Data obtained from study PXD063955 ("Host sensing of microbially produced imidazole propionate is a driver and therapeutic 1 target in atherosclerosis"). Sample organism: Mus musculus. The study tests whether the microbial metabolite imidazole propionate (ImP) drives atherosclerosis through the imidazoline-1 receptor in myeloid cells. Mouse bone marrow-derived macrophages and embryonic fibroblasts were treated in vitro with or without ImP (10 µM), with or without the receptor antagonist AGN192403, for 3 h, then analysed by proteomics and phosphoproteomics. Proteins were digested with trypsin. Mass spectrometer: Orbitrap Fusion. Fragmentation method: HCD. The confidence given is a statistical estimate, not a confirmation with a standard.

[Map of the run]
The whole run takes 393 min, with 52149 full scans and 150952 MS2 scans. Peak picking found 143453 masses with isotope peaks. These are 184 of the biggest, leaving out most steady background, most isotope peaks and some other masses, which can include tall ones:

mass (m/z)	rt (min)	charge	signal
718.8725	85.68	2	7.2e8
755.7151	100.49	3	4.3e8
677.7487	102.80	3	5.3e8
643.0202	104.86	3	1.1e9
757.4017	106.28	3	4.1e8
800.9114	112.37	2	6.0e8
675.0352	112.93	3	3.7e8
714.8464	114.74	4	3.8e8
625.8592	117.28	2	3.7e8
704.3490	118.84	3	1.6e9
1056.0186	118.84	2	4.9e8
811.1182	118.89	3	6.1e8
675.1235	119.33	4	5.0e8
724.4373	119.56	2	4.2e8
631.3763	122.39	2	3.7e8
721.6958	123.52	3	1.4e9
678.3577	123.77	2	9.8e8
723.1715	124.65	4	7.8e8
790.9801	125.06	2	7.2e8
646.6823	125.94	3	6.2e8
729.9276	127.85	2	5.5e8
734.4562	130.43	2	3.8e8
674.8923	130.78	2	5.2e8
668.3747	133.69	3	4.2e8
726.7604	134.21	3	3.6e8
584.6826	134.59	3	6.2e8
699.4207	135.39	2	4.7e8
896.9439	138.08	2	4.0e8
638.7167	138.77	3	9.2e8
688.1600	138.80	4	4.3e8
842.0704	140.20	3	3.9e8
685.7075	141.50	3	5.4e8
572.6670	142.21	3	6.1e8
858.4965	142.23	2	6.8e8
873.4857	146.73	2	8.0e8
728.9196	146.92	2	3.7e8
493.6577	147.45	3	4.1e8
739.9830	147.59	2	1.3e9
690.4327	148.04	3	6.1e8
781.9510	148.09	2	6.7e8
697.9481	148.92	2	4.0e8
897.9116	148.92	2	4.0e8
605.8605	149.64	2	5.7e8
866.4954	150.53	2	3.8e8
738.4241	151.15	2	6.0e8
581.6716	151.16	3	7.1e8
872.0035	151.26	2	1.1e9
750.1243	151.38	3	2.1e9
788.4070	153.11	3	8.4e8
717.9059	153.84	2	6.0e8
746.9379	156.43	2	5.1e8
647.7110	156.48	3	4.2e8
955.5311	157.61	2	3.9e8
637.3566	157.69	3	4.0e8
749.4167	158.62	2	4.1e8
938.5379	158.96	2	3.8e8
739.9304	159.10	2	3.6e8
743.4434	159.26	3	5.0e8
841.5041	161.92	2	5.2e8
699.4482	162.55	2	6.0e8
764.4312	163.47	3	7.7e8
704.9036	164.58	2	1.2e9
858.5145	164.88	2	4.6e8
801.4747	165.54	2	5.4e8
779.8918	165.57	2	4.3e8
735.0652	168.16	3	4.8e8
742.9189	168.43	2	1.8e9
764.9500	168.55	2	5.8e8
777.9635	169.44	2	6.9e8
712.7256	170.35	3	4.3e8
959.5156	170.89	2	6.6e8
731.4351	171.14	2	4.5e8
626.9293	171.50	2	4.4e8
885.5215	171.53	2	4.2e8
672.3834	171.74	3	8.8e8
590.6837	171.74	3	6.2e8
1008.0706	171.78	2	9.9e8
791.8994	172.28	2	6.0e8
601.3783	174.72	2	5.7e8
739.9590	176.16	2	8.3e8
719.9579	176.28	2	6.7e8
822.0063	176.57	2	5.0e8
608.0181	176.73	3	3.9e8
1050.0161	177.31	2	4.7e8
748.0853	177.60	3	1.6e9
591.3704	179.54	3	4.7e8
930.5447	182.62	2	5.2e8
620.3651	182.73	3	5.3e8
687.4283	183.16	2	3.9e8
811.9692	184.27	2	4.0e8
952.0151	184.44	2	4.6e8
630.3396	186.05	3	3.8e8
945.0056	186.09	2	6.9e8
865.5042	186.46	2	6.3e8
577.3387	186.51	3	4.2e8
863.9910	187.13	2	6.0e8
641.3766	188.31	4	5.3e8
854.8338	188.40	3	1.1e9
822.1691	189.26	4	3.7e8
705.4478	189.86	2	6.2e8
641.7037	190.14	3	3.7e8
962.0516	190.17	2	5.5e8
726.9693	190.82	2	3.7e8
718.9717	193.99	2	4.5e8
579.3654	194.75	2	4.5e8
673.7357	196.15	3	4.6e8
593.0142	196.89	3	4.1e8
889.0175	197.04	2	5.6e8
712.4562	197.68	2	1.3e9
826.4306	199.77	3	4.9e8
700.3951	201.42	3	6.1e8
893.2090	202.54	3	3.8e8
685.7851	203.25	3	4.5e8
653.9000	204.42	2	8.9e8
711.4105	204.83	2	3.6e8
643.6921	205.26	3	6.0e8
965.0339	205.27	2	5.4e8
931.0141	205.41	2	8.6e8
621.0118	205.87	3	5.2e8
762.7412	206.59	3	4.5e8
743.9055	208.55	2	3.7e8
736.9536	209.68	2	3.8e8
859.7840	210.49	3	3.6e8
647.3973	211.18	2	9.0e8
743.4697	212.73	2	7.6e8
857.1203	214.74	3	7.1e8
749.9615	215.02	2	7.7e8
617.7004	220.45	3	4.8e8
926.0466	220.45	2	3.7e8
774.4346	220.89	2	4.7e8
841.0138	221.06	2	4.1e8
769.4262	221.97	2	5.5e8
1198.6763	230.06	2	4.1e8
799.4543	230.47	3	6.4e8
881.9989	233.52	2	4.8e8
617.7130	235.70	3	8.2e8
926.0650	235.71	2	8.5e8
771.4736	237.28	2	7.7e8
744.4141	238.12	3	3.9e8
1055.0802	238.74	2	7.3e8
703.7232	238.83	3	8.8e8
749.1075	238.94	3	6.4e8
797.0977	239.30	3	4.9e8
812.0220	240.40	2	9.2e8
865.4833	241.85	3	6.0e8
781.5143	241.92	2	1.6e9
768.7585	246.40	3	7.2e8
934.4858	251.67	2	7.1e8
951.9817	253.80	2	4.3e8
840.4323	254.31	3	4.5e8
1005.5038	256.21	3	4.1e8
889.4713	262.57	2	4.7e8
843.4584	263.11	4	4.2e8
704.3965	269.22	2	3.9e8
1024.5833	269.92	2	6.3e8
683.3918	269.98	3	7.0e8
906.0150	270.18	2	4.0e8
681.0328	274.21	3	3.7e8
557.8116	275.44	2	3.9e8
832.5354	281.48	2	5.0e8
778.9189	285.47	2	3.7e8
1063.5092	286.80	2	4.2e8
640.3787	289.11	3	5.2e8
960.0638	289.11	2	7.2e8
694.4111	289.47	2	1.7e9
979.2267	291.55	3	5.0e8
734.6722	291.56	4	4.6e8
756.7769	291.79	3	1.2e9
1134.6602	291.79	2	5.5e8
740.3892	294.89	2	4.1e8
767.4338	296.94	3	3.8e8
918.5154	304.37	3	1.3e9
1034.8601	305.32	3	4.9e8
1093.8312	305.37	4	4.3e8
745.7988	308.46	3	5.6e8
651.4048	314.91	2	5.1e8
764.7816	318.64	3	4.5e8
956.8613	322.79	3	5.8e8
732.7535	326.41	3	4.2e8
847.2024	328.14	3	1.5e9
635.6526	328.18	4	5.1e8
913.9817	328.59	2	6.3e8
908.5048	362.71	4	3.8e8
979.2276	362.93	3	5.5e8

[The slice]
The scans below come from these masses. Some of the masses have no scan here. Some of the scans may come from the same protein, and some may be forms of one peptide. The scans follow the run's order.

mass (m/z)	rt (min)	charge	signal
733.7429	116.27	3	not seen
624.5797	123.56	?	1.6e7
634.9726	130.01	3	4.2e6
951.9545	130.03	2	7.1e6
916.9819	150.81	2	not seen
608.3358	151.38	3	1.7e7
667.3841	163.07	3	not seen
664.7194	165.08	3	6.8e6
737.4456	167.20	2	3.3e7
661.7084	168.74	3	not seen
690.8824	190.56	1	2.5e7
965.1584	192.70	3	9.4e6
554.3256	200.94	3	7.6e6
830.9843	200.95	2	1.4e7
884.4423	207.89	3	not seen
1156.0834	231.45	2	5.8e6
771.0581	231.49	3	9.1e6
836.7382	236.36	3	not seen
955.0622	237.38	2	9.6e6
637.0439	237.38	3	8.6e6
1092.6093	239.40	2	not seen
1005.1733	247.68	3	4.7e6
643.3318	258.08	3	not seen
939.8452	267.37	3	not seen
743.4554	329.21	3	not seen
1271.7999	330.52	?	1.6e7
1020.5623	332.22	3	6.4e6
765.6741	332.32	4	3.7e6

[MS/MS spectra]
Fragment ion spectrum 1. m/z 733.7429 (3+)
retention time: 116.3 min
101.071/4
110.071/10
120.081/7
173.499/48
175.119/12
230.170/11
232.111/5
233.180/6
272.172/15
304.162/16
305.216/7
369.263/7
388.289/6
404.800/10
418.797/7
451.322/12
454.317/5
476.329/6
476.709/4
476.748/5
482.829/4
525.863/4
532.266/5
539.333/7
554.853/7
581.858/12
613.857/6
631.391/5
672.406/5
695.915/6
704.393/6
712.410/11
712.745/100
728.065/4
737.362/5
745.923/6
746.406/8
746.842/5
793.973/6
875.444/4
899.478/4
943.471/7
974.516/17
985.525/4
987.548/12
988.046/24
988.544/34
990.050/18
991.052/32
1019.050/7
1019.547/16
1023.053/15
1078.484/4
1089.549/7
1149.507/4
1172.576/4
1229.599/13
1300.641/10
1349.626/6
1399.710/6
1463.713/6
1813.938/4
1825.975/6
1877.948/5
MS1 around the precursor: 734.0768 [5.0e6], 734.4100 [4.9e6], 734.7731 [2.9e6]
Possible peptides:
1. (+304.21)-K(+304.21)ITVAGQNC(+57.02)AFEPR	good, 90%
Peaks accounted for: {"175.119": "y1", "272.172": "y2", "1078.484": "y9", "1149.507": "y10", "1349.626": "y12", "369.263": "b1^2", "476.329": "b3^2", "525.863": "b4^2", "728.065": "p-NH3^3", "101.071": "immonium Q", "120.081": "immonium F", "305.216": "cleaved tag"}
Probable second peptide in the scan: (+304.21)-K(+304.21)VAGM(+15.99)DVELTVEER/3 at m/z 734.08, with y2 304.162, y6 746.406, y7 875.444, y8 974.516, y9 1089.549, y13 1463.713

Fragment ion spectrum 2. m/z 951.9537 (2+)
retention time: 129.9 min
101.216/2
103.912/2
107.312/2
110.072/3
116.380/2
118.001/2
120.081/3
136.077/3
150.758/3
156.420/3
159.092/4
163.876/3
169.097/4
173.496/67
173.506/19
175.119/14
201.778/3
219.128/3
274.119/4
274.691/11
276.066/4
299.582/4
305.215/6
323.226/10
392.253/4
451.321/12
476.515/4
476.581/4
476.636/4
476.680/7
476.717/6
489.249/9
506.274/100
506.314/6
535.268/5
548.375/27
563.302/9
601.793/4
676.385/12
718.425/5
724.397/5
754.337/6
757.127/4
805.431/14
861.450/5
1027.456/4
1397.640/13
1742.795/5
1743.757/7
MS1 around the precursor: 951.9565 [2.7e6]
Possible peptides:
1. (+304.21)-SDC(+57.02)SLC(+57.02)LAADPAYR	good, 90%
Peaks accounted for: {"175.119": "y1", "506.274": "y4", "392.253": "b1", "754.337": "b4", "1027.456": "b6", "1397.640": "b10", "489.249": "y4-NH3", "136.077": "immonium Y", "305.215": "cleaved tag"}

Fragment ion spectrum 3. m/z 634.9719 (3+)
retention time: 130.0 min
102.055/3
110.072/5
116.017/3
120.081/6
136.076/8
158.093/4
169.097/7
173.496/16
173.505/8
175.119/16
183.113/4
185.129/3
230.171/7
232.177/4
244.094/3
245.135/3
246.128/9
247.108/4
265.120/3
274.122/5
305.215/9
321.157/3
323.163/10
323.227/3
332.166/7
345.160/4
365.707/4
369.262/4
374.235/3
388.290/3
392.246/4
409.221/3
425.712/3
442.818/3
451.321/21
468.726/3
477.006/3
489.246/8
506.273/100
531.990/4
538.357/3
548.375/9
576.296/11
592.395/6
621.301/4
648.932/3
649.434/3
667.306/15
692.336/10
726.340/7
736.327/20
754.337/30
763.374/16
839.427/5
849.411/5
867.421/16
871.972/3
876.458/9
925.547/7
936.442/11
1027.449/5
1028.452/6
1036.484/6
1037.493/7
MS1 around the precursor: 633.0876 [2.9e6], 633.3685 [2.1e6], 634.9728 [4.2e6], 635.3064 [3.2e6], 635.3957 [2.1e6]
The same neutral mass as scan 2, in a different charge state and at about the same time. Shared peaks include scan 2's b1, b4, b6, y1 and y4.
Possible peptides:
1. (+304.21)-SDC(+57.02)SLC(+57.02)LAADPAYR	firm, 99%
Peaks accounted for: {"175.119": "y1", "409.221": "y3", "506.273": "y4", "621.301": "y5", "692.336": "y6", "763.374": "y7", "876.458": "y8", "1036.484": "y9", "392.246": "b1", "667.306": "b3", "754.337": "b4", "867.421": "b5", "1027.449": "b6", "158.093": "y1-NH3", "321.157": "y2-NH3", "489.246": "y4-NH3", "736.327": "b4-H2O", "849.411": "b5-H2O", "726.340": "a4", "839.427": "a5", "169.097": "PA internal", "185.129": "LA internal", "246.128": "LC(+57.02)-CO internal", "274.122": "LC(+57.02) internal", "345.160": "C(+57.02)LA internal", "136.076": "immonium Y", "305.215": "cleaved tag", "1028.452": "b6 iso1", "1037.493": "y9 iso1"}

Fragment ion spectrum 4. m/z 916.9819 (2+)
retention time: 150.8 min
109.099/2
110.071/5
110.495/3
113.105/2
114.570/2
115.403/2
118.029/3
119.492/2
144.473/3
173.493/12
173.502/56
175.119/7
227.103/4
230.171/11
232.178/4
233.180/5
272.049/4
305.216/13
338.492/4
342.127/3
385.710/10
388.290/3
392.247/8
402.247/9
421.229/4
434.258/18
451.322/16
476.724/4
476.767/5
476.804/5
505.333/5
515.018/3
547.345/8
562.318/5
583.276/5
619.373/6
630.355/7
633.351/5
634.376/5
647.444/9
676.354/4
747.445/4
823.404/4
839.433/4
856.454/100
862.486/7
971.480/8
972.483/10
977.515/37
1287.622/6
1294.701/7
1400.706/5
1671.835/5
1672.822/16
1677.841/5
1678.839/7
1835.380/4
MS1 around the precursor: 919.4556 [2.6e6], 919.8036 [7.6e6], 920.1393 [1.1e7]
Possible peptides:
1. (+304.21)-ELSLDDPEVEQVR	firm, 99%
Peaks accounted for: {"175.119": "y1", "402.247": "y3", "630.355": "y5", "856.454": "y7", "971.480": "y8", "434.258": "b1", "547.345": "b2", "634.376": "b3", "862.486": "b5", "977.515": "b6", "839.433": "y7-NH3", "227.103": "PE internal", "342.127": "DPE internal", "583.276": "PEVEQ internal", "305.216": "cleaved tag"}

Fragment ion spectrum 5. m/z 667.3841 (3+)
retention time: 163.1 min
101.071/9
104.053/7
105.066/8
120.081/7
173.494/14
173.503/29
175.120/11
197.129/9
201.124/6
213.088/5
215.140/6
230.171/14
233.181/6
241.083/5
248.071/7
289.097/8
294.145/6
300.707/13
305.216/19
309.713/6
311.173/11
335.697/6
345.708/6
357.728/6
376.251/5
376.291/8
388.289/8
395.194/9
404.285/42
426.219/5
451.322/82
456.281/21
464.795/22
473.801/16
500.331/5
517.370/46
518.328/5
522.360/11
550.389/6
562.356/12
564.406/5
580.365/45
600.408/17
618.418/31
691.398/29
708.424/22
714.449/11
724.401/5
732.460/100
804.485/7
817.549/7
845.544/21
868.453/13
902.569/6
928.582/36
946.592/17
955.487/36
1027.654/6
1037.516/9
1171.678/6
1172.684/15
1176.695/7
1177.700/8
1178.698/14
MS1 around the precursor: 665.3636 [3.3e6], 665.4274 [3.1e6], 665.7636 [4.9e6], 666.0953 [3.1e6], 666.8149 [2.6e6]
Possible peptides:
1. (+304.21)-VLTNITVSC(+57.02)QEK(+304.21)	firm, 99%
Peaks accounted for: {"451.322": "y1", "580.365": "y2", "708.424": "y3", "868.453": "y4", "955.487": "y5", "404.285": "b1", "517.370": "b2", "618.418": "b3", "732.460": "b4", "845.544": "b5", "946.592": "b6", "562.356": "y2-H2O", "691.398": "y3-NH3", "345.708": "y3-H2O^2", "426.219": "y4-NH3^2", "600.408": "b3-H2O", "714.449": "b4-H2O", "928.582": "b6-H2O", "1027.654": "b7-H2O", "376.291": "a1", "817.549": "a5", "197.129": "LT-H2O internal", "201.124": "TV internal", "215.140": "LT internal", "248.071": "SC(+57.02) internal", "289.097": "C(+57.02)Q internal", "101.071": "immonium Q", "305.216": "cleaved tag"}

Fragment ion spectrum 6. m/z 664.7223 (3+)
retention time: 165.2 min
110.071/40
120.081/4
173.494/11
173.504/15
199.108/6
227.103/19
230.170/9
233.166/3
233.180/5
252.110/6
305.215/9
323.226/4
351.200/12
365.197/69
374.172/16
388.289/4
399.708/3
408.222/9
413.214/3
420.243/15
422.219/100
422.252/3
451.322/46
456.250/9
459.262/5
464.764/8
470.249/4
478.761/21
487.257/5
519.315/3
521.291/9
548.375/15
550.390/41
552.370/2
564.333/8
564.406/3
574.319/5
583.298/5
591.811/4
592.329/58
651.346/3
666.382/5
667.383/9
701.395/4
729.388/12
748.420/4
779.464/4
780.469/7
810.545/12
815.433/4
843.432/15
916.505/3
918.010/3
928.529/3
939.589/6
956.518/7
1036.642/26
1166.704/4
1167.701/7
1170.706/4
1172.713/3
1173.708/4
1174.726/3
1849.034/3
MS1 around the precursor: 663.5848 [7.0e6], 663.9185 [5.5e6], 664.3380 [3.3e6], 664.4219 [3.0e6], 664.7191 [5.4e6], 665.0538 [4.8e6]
Possible peptides:
1. (+304.21)-DTAHNLPEFIVK(+304.21)	firm, 99%
Peaks accounted for: {"451.322": "y1", "550.390": "y2", "810.545": "y4", "939.589": "y5", "1036.642": "y6", "420.243": "b1", "521.291": "b2", "592.329": "b3", "729.388": "b4", "365.197": "b4^2", "843.432": "b5", "422.219": "b5^2", "956.518": "b6", "478.761": "b6^2", "591.811": "b8^2", "574.319": "b3-H2O", "413.214": "b5-H2O^2", "470.249": "b6-NH3^2", "583.298": "b8-NH3^2", "564.333": "a3", "701.395": "a4", "815.433": "a5", "199.108": "PE-CO internal", "227.103": "PE internal", "252.110": "HN internal", "374.172": "PEF internal", "487.257": "LPEF internal", "110.071": "immonium H", "120.081": "immonium F", "305.215": "cleaved tag"}

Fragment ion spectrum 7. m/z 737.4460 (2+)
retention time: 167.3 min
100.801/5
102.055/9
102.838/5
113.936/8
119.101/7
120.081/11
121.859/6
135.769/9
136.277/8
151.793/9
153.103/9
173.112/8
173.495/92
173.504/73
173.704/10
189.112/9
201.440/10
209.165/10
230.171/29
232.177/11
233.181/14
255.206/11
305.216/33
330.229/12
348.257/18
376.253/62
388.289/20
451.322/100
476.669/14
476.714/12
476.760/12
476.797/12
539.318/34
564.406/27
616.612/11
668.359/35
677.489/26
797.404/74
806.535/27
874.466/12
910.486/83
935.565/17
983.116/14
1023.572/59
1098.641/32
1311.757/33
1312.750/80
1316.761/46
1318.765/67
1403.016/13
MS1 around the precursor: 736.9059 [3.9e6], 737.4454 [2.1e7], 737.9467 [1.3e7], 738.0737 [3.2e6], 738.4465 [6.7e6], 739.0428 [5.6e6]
Possible peptides:
1. (+304.21)-FSEELLK(+304.21)	good, 95%
Peaks accounted for: {"451.322": "y1", "564.406": "y2", "677.489": "y3", "806.535": "y4", "935.565": "y5", "539.318": "b2", "668.359": "b3", "797.404": "b4", "910.486": "b5", "1023.572": "b6", "102.055": "immonium E", "120.081": "immonium F", "305.216": "cleaved tag"}

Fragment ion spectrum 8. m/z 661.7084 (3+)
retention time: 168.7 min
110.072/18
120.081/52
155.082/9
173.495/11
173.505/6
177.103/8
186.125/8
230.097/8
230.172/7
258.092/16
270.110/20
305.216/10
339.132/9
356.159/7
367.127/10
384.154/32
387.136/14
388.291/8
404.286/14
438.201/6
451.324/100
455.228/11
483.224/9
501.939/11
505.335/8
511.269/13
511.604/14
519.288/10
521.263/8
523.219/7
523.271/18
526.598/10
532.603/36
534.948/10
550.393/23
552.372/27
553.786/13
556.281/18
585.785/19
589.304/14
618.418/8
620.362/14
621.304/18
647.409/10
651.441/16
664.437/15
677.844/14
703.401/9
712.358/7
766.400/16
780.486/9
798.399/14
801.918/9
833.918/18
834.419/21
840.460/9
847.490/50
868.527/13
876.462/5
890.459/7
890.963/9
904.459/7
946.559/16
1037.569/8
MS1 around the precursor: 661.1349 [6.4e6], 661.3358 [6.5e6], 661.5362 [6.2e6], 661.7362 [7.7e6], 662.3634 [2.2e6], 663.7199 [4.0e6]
Possible peptides:
1. (+304.21)-VTLNDVPC(+57.02)EVTK(+304.21)	firm, 99%
Peaks accounted for: {"451.324": "y1", "552.372": "y2", "651.441": "y3", "780.486": "y4", "1037.569": "y6", "519.288": "y6^2", "404.286": "b1", "505.335": "b2", "618.418": "b3", "847.490": "b5", "946.559": "b6", "387.136": "PC(+57.02)E internal", "305.216": "cleaved tag"}

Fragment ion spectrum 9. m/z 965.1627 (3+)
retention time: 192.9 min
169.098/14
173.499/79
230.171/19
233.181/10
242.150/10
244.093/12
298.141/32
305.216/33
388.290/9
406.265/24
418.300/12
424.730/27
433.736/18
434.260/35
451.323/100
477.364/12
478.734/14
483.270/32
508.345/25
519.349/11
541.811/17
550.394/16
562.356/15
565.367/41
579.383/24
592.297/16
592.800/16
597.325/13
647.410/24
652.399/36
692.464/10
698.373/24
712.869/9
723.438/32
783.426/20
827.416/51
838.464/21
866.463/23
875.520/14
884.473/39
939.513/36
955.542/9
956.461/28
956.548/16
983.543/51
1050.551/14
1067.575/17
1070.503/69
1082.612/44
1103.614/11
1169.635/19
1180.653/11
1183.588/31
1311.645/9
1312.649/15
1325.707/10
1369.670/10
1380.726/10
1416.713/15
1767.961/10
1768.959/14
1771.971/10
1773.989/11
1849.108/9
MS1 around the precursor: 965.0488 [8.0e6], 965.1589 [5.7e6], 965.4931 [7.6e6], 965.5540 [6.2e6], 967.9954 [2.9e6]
Possible peptides:
1. (+304.21)-EFTTTVVSC(+57.02)SPAELQTDASGGK(+304.21)	firm, 99%
Peaks accounted for: {"451.323": "y1", "508.345": "y2", "565.367": "y3", "652.399": "y4", "723.438": "y5", "838.464": "y6", "939.513": "y7", "1067.575": "y8", "1180.653": "y9", "1380.726": "y11", "434.260": "b1", "783.426": "b4", "884.473": "b5", "983.543": "b6", "1082.612": "b7", "1169.635": "b8", "1416.713": "b10", "1050.551": "y8-NH3", "866.463": "b5-H2O", "406.265": "a1", "955.542": "a6", "169.098": "PA internal", "242.150": "LQ internal", "298.141": "PAE internal", "305.216": "cleaved tag"}
Probable second peptide in the scan: (+304.21)-EYTEENIQLVADGC(+57.02)C(+57.02)NLQK(+304.21)/3 at m/z 964.82, with y2 579.383, b2 597.325, y3 692.464, b3 698.373, b4 827.416, b5 956.461, b6 1070.503, b7 1183.588, b8 1311.645, y9 1369.670

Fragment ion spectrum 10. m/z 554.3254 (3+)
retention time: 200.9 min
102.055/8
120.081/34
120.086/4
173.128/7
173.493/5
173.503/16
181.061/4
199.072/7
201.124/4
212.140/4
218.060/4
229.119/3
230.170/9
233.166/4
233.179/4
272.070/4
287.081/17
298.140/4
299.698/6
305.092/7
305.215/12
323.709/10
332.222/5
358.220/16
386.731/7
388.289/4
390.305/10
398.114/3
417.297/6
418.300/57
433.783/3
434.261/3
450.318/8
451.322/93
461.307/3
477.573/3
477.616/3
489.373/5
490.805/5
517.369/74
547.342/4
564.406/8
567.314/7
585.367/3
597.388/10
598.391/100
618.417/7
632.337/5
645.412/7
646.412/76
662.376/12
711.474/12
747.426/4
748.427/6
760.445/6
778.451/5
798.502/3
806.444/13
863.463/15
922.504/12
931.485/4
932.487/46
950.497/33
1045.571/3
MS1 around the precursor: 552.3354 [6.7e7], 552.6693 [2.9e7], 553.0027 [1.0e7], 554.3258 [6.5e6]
Possible peptides:
1. (+304.21)-LVEC(+57.02)GSLFK(+304.21)	firm, 99%
Peaks accounted for: {"451.322": "y1", "598.391": "y2", "299.698": "y2^2", "711.474": "y3", "798.502": "y4", "418.300": "b1", "517.369": "b2", "646.412": "b3", "806.444": "b4", "863.463": "b5", "950.497": "b6", "932.487": "b6-H2O", "1045.571": "b7-H2O", "390.305": "a1", "489.373": "a2", "618.417": "a3", "778.451": "a4", "922.504": "a6", "173.128": "SL-CO internal", "201.124": "SL internal", "218.060": "C(+57.02)G internal", "229.119": "VE internal", "287.081": "C(+57.02)GS-H2O internal", "305.092": "C(+57.02)GS internal", "102.055": "immonium E", "120.081": "immonium F", "305.215": "cleaved tag"}

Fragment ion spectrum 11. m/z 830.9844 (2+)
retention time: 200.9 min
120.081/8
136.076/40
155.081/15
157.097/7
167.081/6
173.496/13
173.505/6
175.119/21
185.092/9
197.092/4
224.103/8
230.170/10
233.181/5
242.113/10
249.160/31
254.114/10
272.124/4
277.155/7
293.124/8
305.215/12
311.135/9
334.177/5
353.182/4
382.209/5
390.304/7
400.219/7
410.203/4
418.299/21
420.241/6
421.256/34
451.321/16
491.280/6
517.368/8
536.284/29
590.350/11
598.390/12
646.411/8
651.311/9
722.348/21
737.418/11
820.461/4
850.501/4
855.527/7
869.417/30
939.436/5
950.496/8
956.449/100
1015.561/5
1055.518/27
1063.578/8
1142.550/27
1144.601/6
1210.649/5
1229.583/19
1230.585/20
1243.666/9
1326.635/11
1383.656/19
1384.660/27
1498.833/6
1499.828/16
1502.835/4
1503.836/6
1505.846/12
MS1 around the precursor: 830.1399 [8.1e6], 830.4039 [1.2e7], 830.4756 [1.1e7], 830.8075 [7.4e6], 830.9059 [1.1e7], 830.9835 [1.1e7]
The same neutral mass as scan 10, in a different charge state and at about the same time. Shared peaks include that scan's b1, b2, b3, b6, y1 and y2.
Possible peptides:
1. (+304.21)-LVEC(+57.02)GSLFK(+304.21)	firm, 99%
Peaks accounted for: {"451.321": "y1", "598.390": "y2", "855.527": "y5", "1015.561": "y6", "1144.601": "y7", "1243.666": "y8", "418.299": "b1", "517.368": "b2", "646.411": "b3", "950.496": "b6", "1063.578": "b7", "1210.649": "b8", "390.304": "a1", "120.081": "immonium F", "305.215": "cleaved tag"}

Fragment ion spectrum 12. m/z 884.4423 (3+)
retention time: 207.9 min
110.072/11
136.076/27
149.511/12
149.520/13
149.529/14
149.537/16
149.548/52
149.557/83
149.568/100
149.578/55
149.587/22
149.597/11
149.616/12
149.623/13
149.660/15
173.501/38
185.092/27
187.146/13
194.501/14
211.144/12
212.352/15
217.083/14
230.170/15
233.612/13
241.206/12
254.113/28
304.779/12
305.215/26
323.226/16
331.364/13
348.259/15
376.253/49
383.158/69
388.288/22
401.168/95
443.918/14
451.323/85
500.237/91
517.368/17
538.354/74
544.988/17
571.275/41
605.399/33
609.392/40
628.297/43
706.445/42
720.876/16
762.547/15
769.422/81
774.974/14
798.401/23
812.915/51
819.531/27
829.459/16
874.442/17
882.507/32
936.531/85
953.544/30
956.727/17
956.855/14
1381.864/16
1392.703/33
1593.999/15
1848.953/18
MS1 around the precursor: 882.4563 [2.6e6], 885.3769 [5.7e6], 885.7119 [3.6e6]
Possible peptides:
1. (+42.01)-AASEVAGLGAGTPSPSESSALC(+57.02)ASK(+304.21)	firm, 99%
Peaks accounted for: {"451.323": "y1", "538.354": "y2", "609.392": "y3", "769.422": "y4", "882.507": "y5", "953.544": "y6", "720.876": "y11^2", "812.915": "y13^2", "185.092": "b2", "401.168": "b4", "500.237": "b5", "571.275": "b6", "628.297": "b7", "798.401": "b9", "254.113": "b3-H2O", "383.158": "b4-H2O", "217.083": "SE internal", "305.215": "cleaved tag"}

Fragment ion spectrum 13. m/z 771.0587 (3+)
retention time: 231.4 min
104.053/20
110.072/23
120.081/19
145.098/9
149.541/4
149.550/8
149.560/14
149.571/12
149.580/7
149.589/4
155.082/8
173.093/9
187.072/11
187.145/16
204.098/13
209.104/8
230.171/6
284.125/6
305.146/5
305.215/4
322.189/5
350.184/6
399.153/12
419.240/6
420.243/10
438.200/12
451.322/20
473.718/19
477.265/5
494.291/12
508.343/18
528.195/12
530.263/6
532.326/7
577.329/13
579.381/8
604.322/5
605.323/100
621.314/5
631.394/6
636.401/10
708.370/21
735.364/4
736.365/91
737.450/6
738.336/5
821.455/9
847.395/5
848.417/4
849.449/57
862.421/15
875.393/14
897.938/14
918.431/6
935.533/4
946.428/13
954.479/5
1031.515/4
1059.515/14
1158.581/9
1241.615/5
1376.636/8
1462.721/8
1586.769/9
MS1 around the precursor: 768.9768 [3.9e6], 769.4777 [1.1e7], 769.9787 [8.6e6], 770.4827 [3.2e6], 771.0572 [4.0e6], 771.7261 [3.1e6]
Possible peptides:
1. (+304.21)-DGQMLPGEDEPLHALVTAN	firm, 99%
Peaks accounted for: {"204.098": "y2", "305.146": "y3", "935.533": "y9", "1462.721": "y14", "420.243": "b1", "477.265": "b2", "605.323": "b3", "736.365": "b4", "849.449": "b5", "1376.636": "b10", "1586.769": "b12", "862.421": "b13^2", "897.938": "b14^2", "954.479": "b15^2", "187.072": "y2-NH3", "708.370": "y7-NH3", "821.455": "y8-NH3", "577.329": "a3", "145.098": "TA-CO internal", "155.082": "PG internal", "173.093": "TA internal", "209.104": "HA internal", "284.125": "PGE internal", "322.189": "LHA internal", "399.153": "PGED internal", "419.240": "PLHA internal", "528.195": "PGEDE internal", "532.326": "PLHAL internal", "631.394": "PLHALV internal", "104.053": "immonium M", "110.072": "immonium H", "305.215": "cleaved tag"}

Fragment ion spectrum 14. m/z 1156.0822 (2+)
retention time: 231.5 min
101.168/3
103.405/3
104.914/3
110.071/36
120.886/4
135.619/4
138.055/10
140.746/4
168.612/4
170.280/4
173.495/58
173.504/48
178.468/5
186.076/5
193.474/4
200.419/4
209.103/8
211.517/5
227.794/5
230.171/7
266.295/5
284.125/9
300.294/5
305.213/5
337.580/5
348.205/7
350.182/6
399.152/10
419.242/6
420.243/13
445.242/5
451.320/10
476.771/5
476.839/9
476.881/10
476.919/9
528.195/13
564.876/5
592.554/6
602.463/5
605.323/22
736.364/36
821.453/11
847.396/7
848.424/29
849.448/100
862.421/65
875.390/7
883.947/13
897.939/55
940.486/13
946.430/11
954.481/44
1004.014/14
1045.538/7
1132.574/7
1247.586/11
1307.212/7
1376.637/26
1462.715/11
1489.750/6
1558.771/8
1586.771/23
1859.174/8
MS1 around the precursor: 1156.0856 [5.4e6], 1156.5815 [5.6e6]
The same neutral mass as scan 13, in a different charge state and at about the same time. Shared peaks include that scan's b4, b5, b10, b12, b13^2, b14^2, b15^2 and y14.
Possible peptides:
1. (+304.21)-DGQMLPGEDEPLHALVTAN	firm, 99%
Peaks accounted for: {"1462.715": "y14", "420.243": "b1", "605.323": "b3", "736.364": "b4", "849.448": "b5", "1132.574": "b8", "1247.586": "b9", "1376.637": "b10", "1586.771": "b12", "862.421": "b13^2", "897.939": "b14^2", "954.481": "b15^2", "1004.014": "b16^2", "821.453": "y8-NH3", "1558.771": "y15-NH3", "1045.538": "b17-H2O^2", "209.103": "HA internal", "284.125": "PGE internal", "348.205": "PLH internal", "399.152": "PGED internal", "419.242": "PLHA internal", "528.195": "PGEDE internal", "110.071": "immonium H", "305.213": "cleaved tag"}

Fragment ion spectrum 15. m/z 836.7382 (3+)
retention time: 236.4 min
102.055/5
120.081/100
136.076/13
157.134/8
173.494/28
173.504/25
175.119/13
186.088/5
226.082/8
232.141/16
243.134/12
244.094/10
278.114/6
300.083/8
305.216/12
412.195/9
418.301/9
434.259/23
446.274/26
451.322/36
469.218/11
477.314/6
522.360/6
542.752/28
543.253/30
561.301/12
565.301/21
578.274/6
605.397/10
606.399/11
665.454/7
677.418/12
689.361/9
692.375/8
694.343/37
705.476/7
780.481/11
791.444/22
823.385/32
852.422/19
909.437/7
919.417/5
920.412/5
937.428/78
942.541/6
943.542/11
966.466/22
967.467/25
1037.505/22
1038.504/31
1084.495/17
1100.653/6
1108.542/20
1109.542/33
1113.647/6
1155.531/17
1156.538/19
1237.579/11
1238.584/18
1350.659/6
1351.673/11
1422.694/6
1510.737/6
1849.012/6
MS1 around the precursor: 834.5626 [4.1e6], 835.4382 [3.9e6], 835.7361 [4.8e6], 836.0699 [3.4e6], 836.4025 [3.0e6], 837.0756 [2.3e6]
Possible peptides:
1. (+304.21)-GTC(+57.02)AGWM(+15.99)AGIPGHPGHNGTPGR	good, 90%
Peaks accounted for: {"175.119": "y1", "232.141": "y2", "694.343": "b4", "1084.495": "b7", "1155.531": "b8", "1422.694": "b11", "305.216": "cleaved tag", "1156.538": "b8 iso1"}
Probable second peptide in the scan: (+304.21)-EMEENFALEAANYQDTIGR/3 at m/z 835.73, with y4 446.274, y5 561.301, b2 565.301, y6 689.361, b4 823.385, y7 852.422, b5 937.428, y8 966.466, y9 1037.505, y10 1108.542, y11 1237.579

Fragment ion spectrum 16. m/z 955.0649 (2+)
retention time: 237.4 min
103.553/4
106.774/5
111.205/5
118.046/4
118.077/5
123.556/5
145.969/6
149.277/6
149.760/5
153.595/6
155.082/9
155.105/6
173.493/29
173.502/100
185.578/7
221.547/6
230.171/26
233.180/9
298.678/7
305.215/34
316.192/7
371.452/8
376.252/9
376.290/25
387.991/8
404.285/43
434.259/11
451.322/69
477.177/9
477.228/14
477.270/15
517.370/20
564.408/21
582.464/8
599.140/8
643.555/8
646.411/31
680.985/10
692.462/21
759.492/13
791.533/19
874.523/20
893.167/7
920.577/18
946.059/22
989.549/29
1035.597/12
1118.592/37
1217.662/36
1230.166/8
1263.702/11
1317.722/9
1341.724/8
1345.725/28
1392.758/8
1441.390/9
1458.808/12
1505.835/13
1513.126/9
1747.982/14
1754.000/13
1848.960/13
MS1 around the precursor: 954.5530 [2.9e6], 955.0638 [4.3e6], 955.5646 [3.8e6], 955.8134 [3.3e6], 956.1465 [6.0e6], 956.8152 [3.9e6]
Possible peptides:
1. (+304.21)-QVESQLQ(+0.98)VQLK(+304.21)	good, 85%
2. (+304.21)-VQESQLQ(+0.98)VQLK(+304.21)	speculative, 10%
Peaks accounted for under the best match: {"451.322": "y1", "564.408": "y2", "692.462": "y3", "791.533": "y4", "920.577": "y5", "989.549": "b6", "1118.592": "b7", "1217.662": "b8", "1345.725": "b9", "1458.808": "b10", "946.059": "p-H2O^2", "305.215": "cleaved tag"}

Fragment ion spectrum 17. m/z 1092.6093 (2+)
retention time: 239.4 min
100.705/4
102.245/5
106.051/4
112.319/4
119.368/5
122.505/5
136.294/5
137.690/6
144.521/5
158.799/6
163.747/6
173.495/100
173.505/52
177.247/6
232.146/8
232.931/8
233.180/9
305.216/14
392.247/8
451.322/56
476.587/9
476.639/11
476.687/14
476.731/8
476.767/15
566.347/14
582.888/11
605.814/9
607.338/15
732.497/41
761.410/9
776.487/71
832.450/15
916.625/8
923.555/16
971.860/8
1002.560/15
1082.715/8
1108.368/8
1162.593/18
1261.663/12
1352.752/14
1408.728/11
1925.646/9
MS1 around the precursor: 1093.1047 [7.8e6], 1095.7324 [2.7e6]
Possible peptides:
1. (+304.21)-STGGPGAGLC(+57.02)VFPLDK(+304.21)	firm, 99%
Peaks accounted for: {"451.322": "y1", "566.347": "y2", "776.487": "y4", "923.555": "y5", "1352.752": "y9", "392.247": "b1", "607.338": "b4", "761.410": "b6", "832.450": "b7", "1002.560": "b9", "1162.593": "b10", "1261.663": "b11", "1408.728": "b12", "305.216": "cleaved tag"}

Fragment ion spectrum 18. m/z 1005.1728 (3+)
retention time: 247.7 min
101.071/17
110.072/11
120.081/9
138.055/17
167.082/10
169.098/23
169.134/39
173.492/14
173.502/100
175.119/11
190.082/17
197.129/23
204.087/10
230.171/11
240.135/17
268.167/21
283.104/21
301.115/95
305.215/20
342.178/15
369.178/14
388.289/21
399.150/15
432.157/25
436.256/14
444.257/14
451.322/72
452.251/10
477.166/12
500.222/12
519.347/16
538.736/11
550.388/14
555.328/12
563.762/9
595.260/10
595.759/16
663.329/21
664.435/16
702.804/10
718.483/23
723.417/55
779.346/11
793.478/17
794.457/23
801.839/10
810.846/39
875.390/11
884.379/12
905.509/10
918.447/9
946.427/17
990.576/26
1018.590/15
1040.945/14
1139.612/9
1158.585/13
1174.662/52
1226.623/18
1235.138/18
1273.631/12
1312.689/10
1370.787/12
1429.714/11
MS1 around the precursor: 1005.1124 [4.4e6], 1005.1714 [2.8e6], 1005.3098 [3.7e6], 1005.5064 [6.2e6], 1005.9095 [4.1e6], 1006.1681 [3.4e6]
Possible peptides:
1. DGQMLPGEDEPLHALVTANTMENVK(+304.21)	good, 90%
Peaks accounted for: {"451.322": "y1", "550.388": "y2", "664.435": "y3", "793.478": "y4", "1139.612": "y7", "1235.138": "y20^2", "301.115": "b3", "432.157": "b4", "1226.623": "y20-NH3^2", "283.104": "b3-H2O", "268.167": "LPG internal", "399.150": "PGED internal", "101.071": "immonium Q", "110.072": "immonium H", "305.215": "cleaved tag"}

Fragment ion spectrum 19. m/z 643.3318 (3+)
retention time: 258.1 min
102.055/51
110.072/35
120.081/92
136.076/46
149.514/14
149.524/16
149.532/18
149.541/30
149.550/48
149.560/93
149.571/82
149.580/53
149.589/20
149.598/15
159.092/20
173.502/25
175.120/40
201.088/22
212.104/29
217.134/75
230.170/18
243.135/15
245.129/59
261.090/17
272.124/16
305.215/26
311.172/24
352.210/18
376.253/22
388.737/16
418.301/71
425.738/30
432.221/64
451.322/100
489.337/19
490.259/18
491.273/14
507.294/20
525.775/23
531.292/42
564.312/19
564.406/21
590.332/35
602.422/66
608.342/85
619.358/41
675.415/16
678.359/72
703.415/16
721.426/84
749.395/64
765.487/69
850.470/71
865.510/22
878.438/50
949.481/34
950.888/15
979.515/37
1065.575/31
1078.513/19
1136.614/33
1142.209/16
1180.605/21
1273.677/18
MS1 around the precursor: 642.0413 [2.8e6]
Possible peptides:
1. (+304.21)-AMTLEEAEAFVGAER	firm, 99%
Peaks accounted for: {"175.120": "y1", "432.221": "y4", "531.292": "y5", "678.359": "y6", "749.395": "y7", "878.438": "y8", "949.481": "y9", "1078.513": "y10", "376.253": "b1", "507.294": "b2", "608.342": "b3", "721.426": "b4", "850.470": "b5", "979.515": "b6", "590.332": "b3-H2O", "703.415": "b4-H2O", "272.124": "AEA internal", "102.055": "immonium E", "120.081": "immonium F", "305.215": "cleaved tag"}

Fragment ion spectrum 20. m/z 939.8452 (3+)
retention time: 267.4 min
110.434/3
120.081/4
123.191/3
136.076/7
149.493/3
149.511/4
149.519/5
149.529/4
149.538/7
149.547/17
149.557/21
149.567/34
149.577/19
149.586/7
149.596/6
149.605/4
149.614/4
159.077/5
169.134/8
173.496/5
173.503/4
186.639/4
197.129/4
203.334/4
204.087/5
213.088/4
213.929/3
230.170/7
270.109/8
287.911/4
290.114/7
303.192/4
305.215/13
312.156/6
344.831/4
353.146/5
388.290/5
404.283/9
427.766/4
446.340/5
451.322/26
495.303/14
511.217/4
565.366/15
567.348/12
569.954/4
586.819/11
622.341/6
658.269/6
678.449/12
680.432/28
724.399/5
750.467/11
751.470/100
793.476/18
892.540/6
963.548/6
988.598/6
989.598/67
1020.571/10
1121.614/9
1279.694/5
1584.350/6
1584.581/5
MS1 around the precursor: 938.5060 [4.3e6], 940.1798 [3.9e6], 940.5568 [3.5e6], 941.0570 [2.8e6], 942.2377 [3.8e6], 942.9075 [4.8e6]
Possible peptides:
1. (+304.21)-VYLAPDGTSAEYGSIPVDINK(+304.21)	firm, 99%
Peaks accounted for: {"451.322": "y1", "565.366": "y2", "678.449": "y3", "793.476": "y4", "892.540": "y5", "989.598": "y6", "495.303": "y6^2", "404.283": "b1", "567.348": "b2", "680.432": "b3", "751.470": "b4", "963.548": "b6", "1020.571": "b7", "1121.614": "b8", "1279.694": "b10", "159.077": "GT internal", "169.134": "PV-CO internal", "197.129": "PV internal", "213.088": "PD internal", "270.109": "PDG internal", "312.156": "PVD internal", "136.076": "immonium Y", "305.215": "cleaved tag"}

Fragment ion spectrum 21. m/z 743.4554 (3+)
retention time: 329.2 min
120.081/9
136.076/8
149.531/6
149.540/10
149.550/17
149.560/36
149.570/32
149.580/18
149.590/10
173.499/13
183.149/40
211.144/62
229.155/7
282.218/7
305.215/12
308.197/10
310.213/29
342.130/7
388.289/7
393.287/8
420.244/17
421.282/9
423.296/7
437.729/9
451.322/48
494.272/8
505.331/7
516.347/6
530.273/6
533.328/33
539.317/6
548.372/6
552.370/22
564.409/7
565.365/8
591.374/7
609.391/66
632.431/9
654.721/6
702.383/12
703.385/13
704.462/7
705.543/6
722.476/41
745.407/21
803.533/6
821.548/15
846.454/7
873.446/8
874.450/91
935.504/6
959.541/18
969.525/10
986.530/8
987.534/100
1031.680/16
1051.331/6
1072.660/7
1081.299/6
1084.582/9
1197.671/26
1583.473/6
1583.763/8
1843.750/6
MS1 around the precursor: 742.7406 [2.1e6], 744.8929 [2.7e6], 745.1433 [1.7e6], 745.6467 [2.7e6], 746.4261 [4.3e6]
Possible peptides:
1. (+304.21)-DLPDEIPLPLVIGTK(+304.21)	firm, 99%
Peaks accounted for: {"451.322": "y1", "552.370": "y2", "609.391": "y3", "722.476": "y4", "821.548": "y5", "1031.680": "y7", "516.347": "y7^2", "420.244": "b1", "533.328": "b2", "745.407": "b4", "874.450": "b5", "987.534": "b6", "1084.582": "b7", "1197.671": "b8", "704.462": "y4-H2O", "803.533": "y5-H2O", "969.525": "b6-H2O", "505.331": "a2", "846.454": "a5", "959.541": "a6", "183.149": "LP-CO internal", "211.144": "LP internal", "308.197": "PLP internal", "310.213": "PLV internal", "342.130": "PDE internal", "421.282": "IPLP internal", "423.296": "LPLV internal", "305.215": "cleaved tag"}

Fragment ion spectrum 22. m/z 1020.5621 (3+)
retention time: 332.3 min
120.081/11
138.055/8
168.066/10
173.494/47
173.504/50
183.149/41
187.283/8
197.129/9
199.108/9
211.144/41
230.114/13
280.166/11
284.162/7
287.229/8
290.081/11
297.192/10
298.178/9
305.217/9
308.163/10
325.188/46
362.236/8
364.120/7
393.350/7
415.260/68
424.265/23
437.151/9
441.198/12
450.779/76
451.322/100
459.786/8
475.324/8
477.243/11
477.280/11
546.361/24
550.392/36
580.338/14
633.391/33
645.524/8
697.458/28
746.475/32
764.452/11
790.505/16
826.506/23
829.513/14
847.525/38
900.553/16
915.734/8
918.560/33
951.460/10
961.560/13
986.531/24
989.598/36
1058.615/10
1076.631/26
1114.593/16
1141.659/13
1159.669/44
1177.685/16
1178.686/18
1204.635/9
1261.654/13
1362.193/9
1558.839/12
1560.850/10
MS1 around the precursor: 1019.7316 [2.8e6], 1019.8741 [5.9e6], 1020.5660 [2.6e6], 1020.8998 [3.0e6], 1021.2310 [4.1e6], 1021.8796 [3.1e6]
Possible peptides:
1. (+304.21)-GIASLTAASTPLNPLSFQC(+57.02)EFVK(+304.21)	firm, 99%
Peaks accounted for: {"451.322": "y1", "550.392": "y2", "697.458": "y3", "826.506": "y4", "986.531": "y5", "1114.593": "y6", "1261.654": "y7", "1558.839": "y10", "362.236": "b1", "475.324": "b2", "546.361": "b3", "633.391": "b4", "746.475": "b5", "847.525": "b6", "918.560": "b7", "989.598": "b8", "1076.631": "b9", "1177.685": "b10", "829.513": "b6-H2O", "900.553": "b7-H2O", "1058.615": "b9-H2O", "1159.669": "b10-H2O", "183.149": "PL-CO internal", "199.108": "TP internal", "211.144": "PL internal", "230.114": "AAS internal", "280.166": "PLS-H2O internal", "290.081": "C(+57.02)E internal", "298.178": "PLS internal", "325.188": "PLN internal", "437.151": "C(+57.02)EF internal", "120.081": "immonium F", "305.217": "cleaved tag", "1178.686": "b10 iso1"}

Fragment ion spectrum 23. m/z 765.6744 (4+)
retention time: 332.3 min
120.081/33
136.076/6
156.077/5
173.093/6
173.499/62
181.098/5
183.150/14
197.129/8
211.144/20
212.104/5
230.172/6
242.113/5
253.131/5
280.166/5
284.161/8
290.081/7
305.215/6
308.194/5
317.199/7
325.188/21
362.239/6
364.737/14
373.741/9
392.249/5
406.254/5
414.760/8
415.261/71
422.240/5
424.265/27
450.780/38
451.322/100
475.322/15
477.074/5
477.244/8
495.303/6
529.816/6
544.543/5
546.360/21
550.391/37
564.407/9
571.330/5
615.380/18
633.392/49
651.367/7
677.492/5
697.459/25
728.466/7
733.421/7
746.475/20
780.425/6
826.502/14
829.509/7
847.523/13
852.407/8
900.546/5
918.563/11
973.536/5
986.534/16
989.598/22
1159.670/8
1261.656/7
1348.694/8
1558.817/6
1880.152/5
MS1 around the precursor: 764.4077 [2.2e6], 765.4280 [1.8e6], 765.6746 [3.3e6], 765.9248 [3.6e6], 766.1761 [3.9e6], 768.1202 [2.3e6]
The same neutral mass as scan 22, at another charge and at about the same time. Recurring here: that scan's b7, b8, y1, y2, y3, y4, y5 and y7.
Possible peptides:
1. (+304.21)-GIASLTAASTPLNPLSFQC(+57.02)EFVK(+304.21)	firm, 99%
Peaks accounted for: {"451.322": "y1", "550.391": "y2", "697.459": "y3", "826.502": "y4", "986.534": "y5", "1261.656": "y7", "1348.694": "y8", "362.239": "b1", "475.322": "b2", "546.360": "b3", "633.392": "b4", "746.475": "b5", "847.523": "b6", "918.563": "b7", "989.598": "b8", "615.380": "b4-H2O", "728.466": "b5-H2O", "829.509": "b6-H2O", "900.546": "b7-H2O", "1159.670": "b10-H2O", "173.093": "TA internal", "183.150": "PL-CO internal", "211.144": "PL internal", "212.104": "NP internal", "290.081": "C(+57.02)E internal", "325.188": "PLN internal", "422.240": "PLNP internal", "120.081": "immonium F", "305.215": "cleaved tag"}

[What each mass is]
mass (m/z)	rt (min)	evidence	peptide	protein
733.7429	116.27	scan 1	(+304.21)-K(+304.21)ITVAGQNC(+57.02)AFEPR	Plxnb2
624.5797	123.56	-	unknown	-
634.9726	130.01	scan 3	(+304.21)-SDC(+57.02)SLC(+57.02)LAADPAYR	Plxnb2
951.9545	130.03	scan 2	(+304.21)-SDC(+57.02)SLC(+57.02)LAADPAYR	Plxnb2
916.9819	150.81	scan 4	(+304.21)-ELSLDDPEVEQVR	Aarsd1
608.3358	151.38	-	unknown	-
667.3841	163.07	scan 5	(+304.21)-VLTNITVSC(+57.02)QEK(+304.21)	Ints7
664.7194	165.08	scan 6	(+304.21)-DTAHNLPEFIVK(+304.21)	Plxnb2
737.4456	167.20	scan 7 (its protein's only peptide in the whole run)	(+304.21)-FSEELLK(+304.21)	Predicted gene 3685 (A0AA74KSY8) (rests on one peptide)
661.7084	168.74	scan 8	(+304.21)-VTLNDVPC(+57.02)EVTK(+304.21)	Plxnb2
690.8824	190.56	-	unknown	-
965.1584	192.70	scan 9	(+304.21)-EFTTTVVSC(+57.02)SPAELQTDASGGK(+304.21)	Aarsd1
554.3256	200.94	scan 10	(+304.21)-LVEC(+57.02)GSLFK(+304.21)	Plxnb2
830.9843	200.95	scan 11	(+304.21)-LVEC(+57.02)GSLFK(+304.21)	Plxnb2
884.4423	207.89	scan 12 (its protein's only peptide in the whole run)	(+42.01)-AASEVAGLGAGTPSPSESSALC(+57.02)ASK(+304.21)	Rnf214 (rests on one peptide)
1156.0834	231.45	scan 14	(+304.21)-DGQMLPGEDEPLHALVTAN	Sf1
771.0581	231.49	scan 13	(+304.21)-DGQMLPGEDEPLHALVTAN	Sf1
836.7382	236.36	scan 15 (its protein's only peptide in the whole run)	(+304.21)-GTC(+57.02)AGWM(+15.99)AGIPGHPGHNGTPGR	Adipoq (rests on one peptide)
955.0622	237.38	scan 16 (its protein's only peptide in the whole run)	(+304.21)-QVESQLQ(+0.98)VQLK(+304.21)	Rnf214 (rests on one peptide)
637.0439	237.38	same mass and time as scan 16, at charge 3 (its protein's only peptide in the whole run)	(+304.21)-QVESQLQ(+0.98)VQLK(+304.21)	Rnf214 (rests on one peptide)
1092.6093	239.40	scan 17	(+304.21)-STGGPGAGLC(+57.02)VFPLDK(+304.21)	Plxnb2
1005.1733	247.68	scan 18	DGQMLPGEDEPLHALVTANTMENVK(+304.21)	Sf1
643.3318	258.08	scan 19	(+304.21)-AMTLEEAEAFVGAER	Plxnb2
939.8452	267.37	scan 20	(+304.21)-VYLAPDGTSAEYGSIPVDINK(+304.21)	Plxnb2
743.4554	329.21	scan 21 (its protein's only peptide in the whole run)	(+304.21)-DLPDEIPLPLVIGTK(+304.21)	Lin9 (rests on one peptide)
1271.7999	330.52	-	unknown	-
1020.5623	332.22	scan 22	(+304.21)-GIASLTAASTPLNPLSFQC(+57.02)EFVK(+304.21)	Ints7
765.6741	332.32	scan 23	(+304.21)-GIASLTAASTPLNPLSFQC(+57.02)EFVK(+304.21)	Ints7

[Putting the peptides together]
- Scans 1, 2, 3, 6, 8, 10, 11, 17, 19 and 20: 8 peptides of Plexin-B2 (Plxnb2, B2RXS4). These scans cover residues 109-117, 304-319, 420-440, 767-780, 840-853, 933-944, 1126-1140 and 1169-1180 of its 1842 residues.
- Scans 4 and 9: 2 peptides of Alanyl-tRNA editing protein Aarsd1 (Aarsd1, Q3THG9). These scans cover residues 13-34 and 172-184 of its 412 residues.
- Scans 5, 22 and 23: 2 peptides of Integrator complex subunit 7 (Ints7, Q7TQK1). These scans cover residues 366-377 and 600-622 of its 966 residues.
- Scans 12 and 16: 2 peptides of RING finger protein 214 (Rnf214, Q8BFU3). These scans cover residues 2-26 and 249-259 of its 668 residues.
- Scans 13, 14 and 18: 2 peptides of Splicing factor 1 (Sf1, Q64213). These scans cover residues 192-216 of its 653 residues.